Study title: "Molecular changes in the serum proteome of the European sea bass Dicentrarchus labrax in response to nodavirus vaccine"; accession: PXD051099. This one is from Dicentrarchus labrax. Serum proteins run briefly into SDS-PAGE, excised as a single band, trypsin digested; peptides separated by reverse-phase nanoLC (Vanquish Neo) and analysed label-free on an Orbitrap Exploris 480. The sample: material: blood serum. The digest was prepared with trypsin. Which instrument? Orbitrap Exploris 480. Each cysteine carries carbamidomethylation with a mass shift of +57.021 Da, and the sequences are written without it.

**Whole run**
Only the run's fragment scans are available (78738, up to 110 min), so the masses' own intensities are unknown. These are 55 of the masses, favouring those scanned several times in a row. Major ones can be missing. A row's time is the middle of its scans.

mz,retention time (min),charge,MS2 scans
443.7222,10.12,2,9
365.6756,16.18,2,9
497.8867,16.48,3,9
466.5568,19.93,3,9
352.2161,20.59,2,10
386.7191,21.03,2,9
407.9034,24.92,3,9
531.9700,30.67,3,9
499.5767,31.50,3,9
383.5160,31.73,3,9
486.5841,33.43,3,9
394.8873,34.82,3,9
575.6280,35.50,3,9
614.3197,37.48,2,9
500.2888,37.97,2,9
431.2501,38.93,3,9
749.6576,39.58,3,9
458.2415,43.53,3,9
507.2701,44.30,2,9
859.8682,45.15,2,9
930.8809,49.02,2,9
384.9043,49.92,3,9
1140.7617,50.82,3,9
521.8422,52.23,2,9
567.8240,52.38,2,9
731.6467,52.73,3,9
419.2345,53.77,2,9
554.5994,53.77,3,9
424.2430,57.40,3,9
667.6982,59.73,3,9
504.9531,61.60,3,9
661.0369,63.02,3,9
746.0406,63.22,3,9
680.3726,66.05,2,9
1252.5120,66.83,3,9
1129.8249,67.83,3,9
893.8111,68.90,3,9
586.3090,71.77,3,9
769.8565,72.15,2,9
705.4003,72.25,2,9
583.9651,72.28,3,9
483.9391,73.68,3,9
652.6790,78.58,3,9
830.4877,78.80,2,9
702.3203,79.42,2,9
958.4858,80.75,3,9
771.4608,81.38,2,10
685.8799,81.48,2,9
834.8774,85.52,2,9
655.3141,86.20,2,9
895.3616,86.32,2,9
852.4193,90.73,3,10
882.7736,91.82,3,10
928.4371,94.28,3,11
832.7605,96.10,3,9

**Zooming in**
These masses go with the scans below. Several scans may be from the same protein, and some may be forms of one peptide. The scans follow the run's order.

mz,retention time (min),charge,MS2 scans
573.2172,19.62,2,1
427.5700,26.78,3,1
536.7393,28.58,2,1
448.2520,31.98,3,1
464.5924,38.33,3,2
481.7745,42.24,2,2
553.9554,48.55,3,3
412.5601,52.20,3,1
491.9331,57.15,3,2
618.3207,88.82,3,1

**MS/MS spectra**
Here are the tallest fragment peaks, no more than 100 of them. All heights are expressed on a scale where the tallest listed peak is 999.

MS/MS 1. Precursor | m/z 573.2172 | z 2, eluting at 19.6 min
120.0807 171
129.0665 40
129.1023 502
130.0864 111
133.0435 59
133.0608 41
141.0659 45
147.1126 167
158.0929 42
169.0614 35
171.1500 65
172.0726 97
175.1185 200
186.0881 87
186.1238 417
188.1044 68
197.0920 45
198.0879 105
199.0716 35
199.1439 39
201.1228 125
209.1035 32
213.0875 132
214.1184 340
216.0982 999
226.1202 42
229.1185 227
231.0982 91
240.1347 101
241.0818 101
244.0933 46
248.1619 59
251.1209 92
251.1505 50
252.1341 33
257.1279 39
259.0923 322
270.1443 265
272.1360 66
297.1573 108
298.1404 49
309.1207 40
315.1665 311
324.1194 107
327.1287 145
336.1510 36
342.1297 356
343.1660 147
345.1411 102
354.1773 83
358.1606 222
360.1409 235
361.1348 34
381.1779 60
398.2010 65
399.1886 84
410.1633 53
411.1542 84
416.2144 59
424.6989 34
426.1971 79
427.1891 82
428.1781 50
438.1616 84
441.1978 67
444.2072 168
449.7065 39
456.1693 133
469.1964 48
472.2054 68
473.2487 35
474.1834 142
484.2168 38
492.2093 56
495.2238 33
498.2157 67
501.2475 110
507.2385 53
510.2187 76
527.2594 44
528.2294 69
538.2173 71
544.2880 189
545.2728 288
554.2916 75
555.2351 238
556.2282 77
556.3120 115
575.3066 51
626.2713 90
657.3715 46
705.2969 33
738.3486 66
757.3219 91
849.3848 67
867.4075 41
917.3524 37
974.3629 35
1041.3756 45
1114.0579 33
Peak annotations: [(175.1185, "y1"), (498.2157, "y3"), (626.2713, "y4"), (757.3219, "y5"), (917.3524, "y6"), (974.3629, "y7"), (172.0726, "b2"), (158.0929, "y1-NH3"), (133.0435, "immonium C(cam)")]
Likeliest peptide: NGGCMQYCR - 0.90

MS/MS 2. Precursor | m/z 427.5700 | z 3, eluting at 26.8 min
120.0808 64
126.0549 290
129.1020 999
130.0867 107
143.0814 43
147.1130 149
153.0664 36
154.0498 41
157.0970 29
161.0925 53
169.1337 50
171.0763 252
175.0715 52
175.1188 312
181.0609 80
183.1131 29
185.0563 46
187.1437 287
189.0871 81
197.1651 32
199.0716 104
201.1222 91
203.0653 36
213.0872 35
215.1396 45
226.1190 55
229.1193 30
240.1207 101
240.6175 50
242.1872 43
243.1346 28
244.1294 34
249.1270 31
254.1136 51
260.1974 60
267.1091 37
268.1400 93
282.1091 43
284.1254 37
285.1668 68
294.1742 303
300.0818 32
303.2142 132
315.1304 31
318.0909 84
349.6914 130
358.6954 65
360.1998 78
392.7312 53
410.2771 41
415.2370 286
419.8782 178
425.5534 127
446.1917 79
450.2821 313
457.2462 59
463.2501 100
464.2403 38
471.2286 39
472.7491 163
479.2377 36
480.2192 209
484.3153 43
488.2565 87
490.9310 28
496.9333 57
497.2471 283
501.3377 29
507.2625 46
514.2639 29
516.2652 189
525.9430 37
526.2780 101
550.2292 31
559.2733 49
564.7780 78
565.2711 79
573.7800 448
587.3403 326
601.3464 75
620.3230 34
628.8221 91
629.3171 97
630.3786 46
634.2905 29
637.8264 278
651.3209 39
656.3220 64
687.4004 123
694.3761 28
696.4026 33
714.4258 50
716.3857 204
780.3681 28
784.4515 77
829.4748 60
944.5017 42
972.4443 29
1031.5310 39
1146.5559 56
Peak annotations: [(147.1130, "y1"), (260.1974, "y2"), (187.1437, "y3^2"), (501.3377, "y4"), (630.3786, "y5"), (687.4004, "y6"), (784.4515, "y7"), (392.7312, "y7^2"), (285.1668, "b2"), (497.2471, "b4"), (249.1270, "b4^2"), (651.3209, "b6"), (780.3681, "b7"), (129.1020, "y1-H2O"), (130.0867, "y1-NH3"), (242.1872, "y2-H2O"), (484.3153, "y4-NH3"), (268.1400, "b2-NH3"), (479.2377, "b4-H2O"), (480.2192, "b4-NH3"), (240.1207, "b4-H2O^2"), (240.6175, "b4-NH3^2"), (634.2905, "b6-NH3")]
Likeliest peptide: QRPDPGEQLIK - 0.99

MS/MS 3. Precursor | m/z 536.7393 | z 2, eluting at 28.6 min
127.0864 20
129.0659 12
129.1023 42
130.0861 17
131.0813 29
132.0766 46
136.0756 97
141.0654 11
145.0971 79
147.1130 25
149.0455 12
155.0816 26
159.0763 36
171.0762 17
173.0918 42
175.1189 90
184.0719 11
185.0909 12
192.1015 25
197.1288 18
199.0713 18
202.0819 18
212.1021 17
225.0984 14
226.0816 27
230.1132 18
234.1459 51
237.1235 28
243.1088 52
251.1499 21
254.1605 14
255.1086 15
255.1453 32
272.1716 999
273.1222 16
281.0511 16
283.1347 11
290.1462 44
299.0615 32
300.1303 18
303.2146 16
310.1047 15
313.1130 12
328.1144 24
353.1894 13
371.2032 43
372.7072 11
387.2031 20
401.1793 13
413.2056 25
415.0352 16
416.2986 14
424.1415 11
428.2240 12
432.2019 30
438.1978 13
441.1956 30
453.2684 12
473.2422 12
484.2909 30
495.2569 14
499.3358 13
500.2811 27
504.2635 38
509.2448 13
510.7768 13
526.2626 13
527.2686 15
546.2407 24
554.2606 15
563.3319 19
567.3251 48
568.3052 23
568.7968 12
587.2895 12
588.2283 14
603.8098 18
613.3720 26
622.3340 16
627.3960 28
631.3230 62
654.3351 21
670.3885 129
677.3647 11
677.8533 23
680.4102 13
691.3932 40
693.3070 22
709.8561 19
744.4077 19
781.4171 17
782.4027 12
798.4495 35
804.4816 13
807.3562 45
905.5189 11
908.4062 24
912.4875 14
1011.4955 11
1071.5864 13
Peak annotations: [(175.1189, "y1"), (432.2019, "y3"), (546.2407, "y4"), (693.3070, "y5"), (807.3562, "y6"), (908.4062, "y7"), (237.1235, "a2"), (136.0756, "immonium Y")]
Likeliest peptide: YTNFNPCR isolated at M+1 - 0.80 or YTNFNCPR isolated at M+1 - 0.05

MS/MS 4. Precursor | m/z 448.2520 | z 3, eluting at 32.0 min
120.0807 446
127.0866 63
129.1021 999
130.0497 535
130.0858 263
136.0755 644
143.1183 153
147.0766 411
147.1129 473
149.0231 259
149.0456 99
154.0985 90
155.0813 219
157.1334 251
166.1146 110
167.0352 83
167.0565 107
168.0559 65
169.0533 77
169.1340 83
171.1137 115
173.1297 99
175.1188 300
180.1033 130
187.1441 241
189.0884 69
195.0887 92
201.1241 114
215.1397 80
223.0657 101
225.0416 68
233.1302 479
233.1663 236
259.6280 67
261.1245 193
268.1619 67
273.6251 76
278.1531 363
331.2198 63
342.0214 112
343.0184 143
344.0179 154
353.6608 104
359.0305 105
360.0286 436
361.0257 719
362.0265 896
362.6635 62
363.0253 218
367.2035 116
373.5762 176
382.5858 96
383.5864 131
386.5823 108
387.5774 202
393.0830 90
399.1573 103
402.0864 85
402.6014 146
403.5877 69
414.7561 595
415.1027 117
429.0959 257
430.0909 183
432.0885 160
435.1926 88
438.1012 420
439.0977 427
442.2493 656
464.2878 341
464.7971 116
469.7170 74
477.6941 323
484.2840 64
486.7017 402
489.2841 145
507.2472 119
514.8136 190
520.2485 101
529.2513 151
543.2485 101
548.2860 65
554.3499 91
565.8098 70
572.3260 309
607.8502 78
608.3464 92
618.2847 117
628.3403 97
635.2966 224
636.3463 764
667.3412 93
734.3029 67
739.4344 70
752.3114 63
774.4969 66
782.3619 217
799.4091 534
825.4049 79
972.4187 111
Peak annotations: [(175.1188, "y1"), (331.2198, "y2"), (166.1146, "y2^2"), (414.7561, "y7^2"), (464.2878, "y8^2"), (514.8136, "y9^2"), (572.3260, "y10^2"), (607.8502, "y11^2"), (667.3412, "b7-H2O"), (442.2493, "prec-H2O^3"), (608.3464, "y11^2 iso1")]
Likeliest peptide: QADTVGLVVERR - 0.90

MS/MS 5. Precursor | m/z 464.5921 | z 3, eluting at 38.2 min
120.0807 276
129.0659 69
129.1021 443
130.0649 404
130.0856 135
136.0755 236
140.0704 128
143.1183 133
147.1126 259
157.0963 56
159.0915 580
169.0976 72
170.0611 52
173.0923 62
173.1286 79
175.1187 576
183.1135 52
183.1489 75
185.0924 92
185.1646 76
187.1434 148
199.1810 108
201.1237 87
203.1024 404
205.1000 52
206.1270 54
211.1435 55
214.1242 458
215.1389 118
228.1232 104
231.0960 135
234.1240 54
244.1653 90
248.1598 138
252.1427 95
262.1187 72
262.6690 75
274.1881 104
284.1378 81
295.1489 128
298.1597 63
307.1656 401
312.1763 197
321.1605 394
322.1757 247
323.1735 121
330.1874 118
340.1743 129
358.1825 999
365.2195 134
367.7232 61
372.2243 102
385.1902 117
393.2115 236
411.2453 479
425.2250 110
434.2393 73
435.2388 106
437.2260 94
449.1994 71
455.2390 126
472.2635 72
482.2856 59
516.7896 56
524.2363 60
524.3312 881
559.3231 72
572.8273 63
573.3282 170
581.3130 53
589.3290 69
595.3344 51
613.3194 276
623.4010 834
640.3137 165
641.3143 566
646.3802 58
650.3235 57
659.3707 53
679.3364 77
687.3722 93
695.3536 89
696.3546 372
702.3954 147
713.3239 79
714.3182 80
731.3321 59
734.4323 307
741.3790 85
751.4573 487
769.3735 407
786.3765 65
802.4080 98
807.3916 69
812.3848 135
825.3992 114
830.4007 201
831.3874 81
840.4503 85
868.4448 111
Peak annotations: [(175.1187, "y1"), (312.1763, "y2"), (411.2453, "y3"), (206.1270, "y3^2"), (524.3312, "y4"), (262.6690, "y4^2"), (623.4010, "y5"), (751.4573, "y6"), (358.1825, "b4"), (455.2390, "b5"), (228.1232, "b5^2"), (641.3143, "b6"), (321.1605, "b6^2"), (769.3735, "b7"), (385.1902, "b7^2"), (868.4448, "b8"), (295.1489, "y2-NH3"), (734.4323, "y6-NH3"), (367.7232, "y6-NH3^2"), (581.3130, "y10-NH3^2"), (340.1743, "b4-H2O"), (437.2260, "b5-H2O"), (330.1874, "a4"), (613.3194, "a6"), (741.3790, "a7"), (840.4503, "a8"), (157.0963, "int SP-CO"), (185.0924, "int SP"), (284.1378, "int PW"), (159.0915, "immonium W")]
Likeliest peptide: RGGSPWQVLVHR - 0.99

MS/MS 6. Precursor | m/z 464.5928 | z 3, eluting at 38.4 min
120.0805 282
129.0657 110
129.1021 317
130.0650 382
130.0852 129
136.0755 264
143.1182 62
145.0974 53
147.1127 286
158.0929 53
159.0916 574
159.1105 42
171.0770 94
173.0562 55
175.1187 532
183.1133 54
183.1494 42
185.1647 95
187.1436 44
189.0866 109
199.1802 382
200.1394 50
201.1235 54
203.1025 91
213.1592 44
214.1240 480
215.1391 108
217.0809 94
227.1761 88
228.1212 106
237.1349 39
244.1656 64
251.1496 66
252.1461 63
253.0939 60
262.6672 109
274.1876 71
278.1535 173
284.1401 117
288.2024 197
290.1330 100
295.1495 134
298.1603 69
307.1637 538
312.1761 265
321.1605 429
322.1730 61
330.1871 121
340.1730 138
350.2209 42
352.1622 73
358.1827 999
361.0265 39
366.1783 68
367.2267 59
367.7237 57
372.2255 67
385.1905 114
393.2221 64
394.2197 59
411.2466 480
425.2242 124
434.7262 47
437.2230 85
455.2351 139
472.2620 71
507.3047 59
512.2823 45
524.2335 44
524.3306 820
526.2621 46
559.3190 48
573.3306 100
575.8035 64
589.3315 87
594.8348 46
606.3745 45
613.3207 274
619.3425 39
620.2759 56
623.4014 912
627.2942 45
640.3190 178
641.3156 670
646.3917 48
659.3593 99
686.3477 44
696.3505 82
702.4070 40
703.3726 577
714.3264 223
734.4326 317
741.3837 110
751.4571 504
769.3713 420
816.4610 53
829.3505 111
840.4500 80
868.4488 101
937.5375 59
The same precursor as scan 5 and at about the same time. The peaks in common include scan 5's b8, y1, y2, y3, y4, y4^2, y5 and y6.
Peak annotations: [(175.1187, "y1"), (312.1761, "y2"), (411.2466, "y3"), (524.3306, "y4"), (262.6672, "y4^2"), (623.4014, "y5"), (751.4571, "y6"), (937.5375, "y7"), (358.1827, "b4"), (455.2351, "b5"), (228.1212, "b5^2"), (641.3156, "b6"), (321.1605, "b6^2"), (769.3713, "b7"), (385.1905, "b7^2"), (868.4488, "b8"), (434.7262, "b8^2"), (158.0929, "y1-NH3"), (295.1495, "y2-NH3"), (394.2197, "y3-NH3"), (507.3047, "y4-NH3"), (606.3745, "y5-NH3"), (734.4326, "y6-NH3"), (367.7237, "y6-NH3^2"), (340.1730, "b4-H2O"), (437.2230, "b5-H2O"), (330.1871, "a4"), (613.3207, "a6"), (741.3837, "a7"), (840.4500, "a8"), (185.1647, "int VL-CO"), (213.1592, "int VL"), (237.1349, "int VH"), (284.1401, "int PW"), (350.2209, "int LVH"), (159.0916, "immonium W")]
Likeliest peptide: RGGSPWQVLVHR - 0.99

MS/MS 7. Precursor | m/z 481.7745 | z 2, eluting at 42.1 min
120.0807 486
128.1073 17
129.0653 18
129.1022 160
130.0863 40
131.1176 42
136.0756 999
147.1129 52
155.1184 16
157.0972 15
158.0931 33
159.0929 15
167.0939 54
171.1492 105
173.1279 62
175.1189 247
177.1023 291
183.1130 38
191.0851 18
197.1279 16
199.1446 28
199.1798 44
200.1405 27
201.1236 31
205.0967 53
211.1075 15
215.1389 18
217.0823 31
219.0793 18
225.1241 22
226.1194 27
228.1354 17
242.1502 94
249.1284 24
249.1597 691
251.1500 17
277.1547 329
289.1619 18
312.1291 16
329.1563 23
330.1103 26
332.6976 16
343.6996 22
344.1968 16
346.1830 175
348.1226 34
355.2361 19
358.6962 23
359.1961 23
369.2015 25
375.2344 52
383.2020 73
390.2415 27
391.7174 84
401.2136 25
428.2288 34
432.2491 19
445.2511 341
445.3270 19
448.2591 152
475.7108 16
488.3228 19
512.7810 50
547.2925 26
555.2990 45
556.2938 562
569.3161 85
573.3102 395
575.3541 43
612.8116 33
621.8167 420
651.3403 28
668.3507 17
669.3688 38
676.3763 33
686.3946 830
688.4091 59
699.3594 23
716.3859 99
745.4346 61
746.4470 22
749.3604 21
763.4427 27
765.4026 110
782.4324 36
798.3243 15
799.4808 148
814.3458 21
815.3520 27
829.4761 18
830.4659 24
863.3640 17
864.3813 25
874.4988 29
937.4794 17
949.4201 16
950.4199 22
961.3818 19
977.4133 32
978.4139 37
Peak annotations: [(175.1189, "y1"), (289.1619, "y2"), (346.1830, "y3"), (445.2511, "y4"), (573.3102, "y5"), (686.3946, "y6"), (343.6996, "y6^2"), (799.4808, "y7"), (277.1547, "b2"), (390.2415, "b3"), (158.0931, "y1-NH3"), (329.1563, "y3-NH3"), (428.2288, "y4-NH3"), (669.3688, "y6-NH3"), (249.1597, "a2"), (129.1022, "int VG-CO"), (157.0972, "int VG"), (200.1405, "int QV-CO"), (228.1354, "int QV"), (242.1502, "int LQ"), (355.2361, "int LLQ"), (136.0756, "immonium Y")]
Likeliest peptide: YLLQVGNR - 0.99

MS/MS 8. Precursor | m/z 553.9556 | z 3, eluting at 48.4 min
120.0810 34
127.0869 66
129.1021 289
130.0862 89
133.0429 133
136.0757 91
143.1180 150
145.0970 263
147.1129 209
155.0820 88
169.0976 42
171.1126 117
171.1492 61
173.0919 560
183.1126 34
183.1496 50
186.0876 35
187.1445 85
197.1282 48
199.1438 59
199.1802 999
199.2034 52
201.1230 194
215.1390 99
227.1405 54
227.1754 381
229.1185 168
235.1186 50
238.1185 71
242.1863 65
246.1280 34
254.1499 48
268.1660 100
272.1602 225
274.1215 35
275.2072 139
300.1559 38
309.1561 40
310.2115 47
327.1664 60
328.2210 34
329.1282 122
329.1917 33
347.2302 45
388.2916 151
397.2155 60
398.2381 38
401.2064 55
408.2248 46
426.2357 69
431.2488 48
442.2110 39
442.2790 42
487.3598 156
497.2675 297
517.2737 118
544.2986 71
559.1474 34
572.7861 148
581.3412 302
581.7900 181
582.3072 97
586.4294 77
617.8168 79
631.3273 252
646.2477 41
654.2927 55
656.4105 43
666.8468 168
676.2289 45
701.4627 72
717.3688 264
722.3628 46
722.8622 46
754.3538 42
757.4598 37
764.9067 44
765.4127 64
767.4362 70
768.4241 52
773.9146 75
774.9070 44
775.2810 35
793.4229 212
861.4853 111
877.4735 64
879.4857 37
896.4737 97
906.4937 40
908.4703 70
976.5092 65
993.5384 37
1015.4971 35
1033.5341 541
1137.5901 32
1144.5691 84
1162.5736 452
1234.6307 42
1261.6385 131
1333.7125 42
Peak annotations: [(147.1129, "y1"), (347.2302, "y3"), (581.3412, "y5"), (793.4229, "y7"), (397.2155, "y7^2"), (1234.6307, "y11"), (617.8168, "y11^2"), (155.0820, "b2"), (327.1664, "b4"), (426.2357, "b5"), (754.3538, "b8"), (129.1021, "y1-H2O"), (130.0862, "y1-NH3"), (238.1185, "b3-H2O"), (309.1561, "b4-H2O"), (408.2248, "b5-H2O"), (127.0869, "a2"), (398.2381, "a5"), (133.0429, "immonium C(cam)")]
Likeliest peptide: GPTAVPACLPDPHLSK - 0.90
Further peaks fit a co-eluting peptide: ILTAVEGDCDVVLKK (3+), giving b2 227.1754, y2 275.2072, b3 328.2210, y3 388.2916, y4 487.3598, y5 586.4294, y7 861.4853, y8 976.5092, y9 1033.5341, y10 1162.5736

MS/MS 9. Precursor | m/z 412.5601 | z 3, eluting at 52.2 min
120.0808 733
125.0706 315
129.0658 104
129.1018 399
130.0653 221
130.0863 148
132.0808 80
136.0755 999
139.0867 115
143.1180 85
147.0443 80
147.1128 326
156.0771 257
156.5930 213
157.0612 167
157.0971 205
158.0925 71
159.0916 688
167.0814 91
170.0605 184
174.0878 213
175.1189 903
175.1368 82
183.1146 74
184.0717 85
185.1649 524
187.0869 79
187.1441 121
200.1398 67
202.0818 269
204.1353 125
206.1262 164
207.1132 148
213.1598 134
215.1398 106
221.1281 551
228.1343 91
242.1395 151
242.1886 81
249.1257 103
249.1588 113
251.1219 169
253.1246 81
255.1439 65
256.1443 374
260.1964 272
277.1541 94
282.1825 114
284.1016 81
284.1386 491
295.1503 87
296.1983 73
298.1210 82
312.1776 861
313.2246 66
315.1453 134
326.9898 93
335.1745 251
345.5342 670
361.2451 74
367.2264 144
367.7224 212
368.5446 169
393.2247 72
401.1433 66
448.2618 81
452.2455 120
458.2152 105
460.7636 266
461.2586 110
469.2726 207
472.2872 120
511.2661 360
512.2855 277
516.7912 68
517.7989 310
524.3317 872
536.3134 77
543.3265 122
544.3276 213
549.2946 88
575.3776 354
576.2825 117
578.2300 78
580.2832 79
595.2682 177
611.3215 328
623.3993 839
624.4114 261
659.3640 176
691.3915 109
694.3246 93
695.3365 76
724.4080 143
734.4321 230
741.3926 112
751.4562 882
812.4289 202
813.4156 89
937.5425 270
Against scan 5, the neutral mass is about 156.10 Da lighter. Shared peaks include scan 5's y1, y2, y3^2, y4, y5 and y6. Moved by the same mass: that scan's b4 to 202.0818 (b3 here).
Peak annotations: [(175.1189, "y1"), (312.1776, "y2"), (156.5930, "y2^2"), (206.1262, "y3^2"), (524.3317, "y4"), (623.3993, "y5"), (751.4562, "y6"), (937.5425, "y7"), (469.2726, "y7^2"), (517.7989, "y8^2"), (345.5342, "y8^3"), (202.0818, "b3"), (158.0925, "y1-NH3"), (295.1503, "y2-NH3"), (734.4321, "y6-NH3"), (367.7224, "y6-NH3^2"), (460.7636, "y7-NH3^2"), (184.0717, "b3-H2O"), (595.2682, "b6-H2O"), (694.3246, "b7-H2O"), (174.0878, "a3"), (511.2661, "int PWQV"), (159.0916, "immonium W")]
Likeliest peptide: GGSPWQVLVHR - 0.99

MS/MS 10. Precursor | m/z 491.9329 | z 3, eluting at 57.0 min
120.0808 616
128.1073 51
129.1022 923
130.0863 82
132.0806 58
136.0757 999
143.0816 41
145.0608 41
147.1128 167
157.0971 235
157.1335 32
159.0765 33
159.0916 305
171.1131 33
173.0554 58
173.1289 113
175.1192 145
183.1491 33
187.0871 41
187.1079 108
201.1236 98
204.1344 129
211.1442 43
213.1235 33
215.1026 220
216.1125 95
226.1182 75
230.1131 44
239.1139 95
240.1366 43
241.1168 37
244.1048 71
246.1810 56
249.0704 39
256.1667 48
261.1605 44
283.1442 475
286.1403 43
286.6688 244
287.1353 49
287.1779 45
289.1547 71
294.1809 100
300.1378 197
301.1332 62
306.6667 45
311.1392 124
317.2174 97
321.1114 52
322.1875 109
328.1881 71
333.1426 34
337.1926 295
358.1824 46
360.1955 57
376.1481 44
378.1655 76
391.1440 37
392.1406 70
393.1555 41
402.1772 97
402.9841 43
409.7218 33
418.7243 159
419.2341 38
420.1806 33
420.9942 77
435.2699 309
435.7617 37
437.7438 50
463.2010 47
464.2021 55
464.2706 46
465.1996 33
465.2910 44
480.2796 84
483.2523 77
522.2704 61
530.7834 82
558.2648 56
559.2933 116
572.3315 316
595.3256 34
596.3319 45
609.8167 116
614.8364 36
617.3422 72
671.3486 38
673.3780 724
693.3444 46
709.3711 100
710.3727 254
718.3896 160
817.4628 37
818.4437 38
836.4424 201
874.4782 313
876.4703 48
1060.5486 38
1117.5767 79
Peak annotations: [(147.1128, "y1"), (204.1344, "y2"), (317.2174, "y3"), (480.2796, "y4"), (617.3422, "y5"), (718.3896, "y6"), (817.4628, "y7"), (874.4782, "y8"), (437.7438, "y8^2"), (1060.5486, "y9"), (530.7834, "y9^2"), (1117.5767, "y10"), (559.2933, "y10^2"), (609.8167, "y11^2"), (157.0971, "b2"), (256.1667, "b3"), (130.0863, "y1-NH3"), (187.1079, "y2-NH3"), (522.2704, "y9-NH3^2"), (129.1022, "a2"), (402.1772, "int THY"), (136.0757, "immonium Y"), (159.0916, "immonium W")]
Likeliest peptide: GVVTGWGVTHYLGK - 0.99

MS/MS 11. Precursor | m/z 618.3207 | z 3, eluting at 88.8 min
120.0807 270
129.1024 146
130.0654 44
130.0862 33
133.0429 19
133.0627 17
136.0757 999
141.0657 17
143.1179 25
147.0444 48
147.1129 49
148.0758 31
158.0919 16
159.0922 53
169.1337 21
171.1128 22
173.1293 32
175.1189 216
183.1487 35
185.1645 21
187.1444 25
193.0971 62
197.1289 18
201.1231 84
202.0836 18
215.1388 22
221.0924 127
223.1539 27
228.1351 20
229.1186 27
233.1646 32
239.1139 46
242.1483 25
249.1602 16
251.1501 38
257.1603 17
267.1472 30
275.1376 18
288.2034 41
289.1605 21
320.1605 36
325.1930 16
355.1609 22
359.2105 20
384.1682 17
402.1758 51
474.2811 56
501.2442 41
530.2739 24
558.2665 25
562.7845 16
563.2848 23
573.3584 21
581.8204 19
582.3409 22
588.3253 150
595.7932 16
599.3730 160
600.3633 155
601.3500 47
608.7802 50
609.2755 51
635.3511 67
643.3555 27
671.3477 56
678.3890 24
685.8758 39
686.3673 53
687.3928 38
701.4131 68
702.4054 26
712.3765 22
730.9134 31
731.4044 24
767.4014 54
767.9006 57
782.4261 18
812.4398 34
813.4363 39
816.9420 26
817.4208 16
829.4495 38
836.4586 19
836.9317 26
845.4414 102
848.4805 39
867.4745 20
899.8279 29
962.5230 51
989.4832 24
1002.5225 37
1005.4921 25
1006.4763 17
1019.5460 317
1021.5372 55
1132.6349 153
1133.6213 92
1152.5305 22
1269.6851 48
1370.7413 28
Peak annotations: [(175.1189, "y1"), (288.2034, "y2"), (474.2811, "y3"), (588.3253, "y4"), (701.4131, "y5"), (848.4805, "y6"), (962.5230, "y7"), (1019.5460, "y8"), (1132.6349, "y9"), (1269.6851, "y10"), (635.3511, "y10^2"), (1370.7413, "y11"), (685.8758, "y11^2"), (767.4014, "y12^2"), (816.9420, "y13^2"), (845.4414, "y14^2"), (221.0924, "b2"), (320.1605, "b3"), (1005.4921, "b9"), (1152.5305, "b10"), (158.0919, "y1-NH3"), (1002.5225, "y8-NH3"), (836.9317, "y14-NH3^2"), (193.0971, "a2"), (143.1179, "int LG-CO"), (171.1128, "int LG"), (223.1539, "int HL-CO"), (228.1351, "int LN"), (239.1139, "int TH"), (251.1501, "int HL"), (384.1682, "int YTH-H2O"), (402.1758, "int YTH"), (501.2442, "int VYTH"), (120.0807, "immonium F"), (136.0757, "immonium Y"), (159.0922, "immonium W"), (767.9006, "y12^2 iso1")]
Likeliest peptide: YGVYTHLGNFLNWIR - 0.99

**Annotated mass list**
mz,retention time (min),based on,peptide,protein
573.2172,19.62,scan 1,NGGCMQYCR,Coagulation factor VII (A0A8P4GHE6)
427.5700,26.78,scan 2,QRPDPGEQLIK,Coagulation factor VII (A0A8P4GHE6)
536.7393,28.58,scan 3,YTNFNPCR isolated at M+1 (uncertain),"Coagulation factor VII (A0A8P4GHE6), if the peptide is right"
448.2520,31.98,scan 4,QADTVGLVVERR,HAAO
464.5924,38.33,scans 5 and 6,RGGSPWQVLVHR,Coagulation factor VII (A0A8P4GHE6)
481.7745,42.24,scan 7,YLLQVGNR,Coagulation factor VII (A0A8P4GHE6)
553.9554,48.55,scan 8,GPTAVPACLPDPHLSK,Coagulation factor VII (A0A8P4GHE6)
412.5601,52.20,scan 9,GGSPWQVLVHR,Coagulation factor VII (A0A8P4GHE6)
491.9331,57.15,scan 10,GVVTGWGVTHYLGK,Coagulation factor VII (A0A8P4GHE6)
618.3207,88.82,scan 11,YGVYTHLGNFLNWIR,Coagulation factor VII (A0A8P4GHE6)

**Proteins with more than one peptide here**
- Scans 1, 2, 5, 6, 7, 8, 9, 10 and 11: 8 peptides of Coagulation factor VII (LOC127362789, A0A8P4GHE6). These scans cover residues 137-145, 265-276, 315-325, 356-393 and 470-484 of its 498 residues. Scan 3 may belong here too.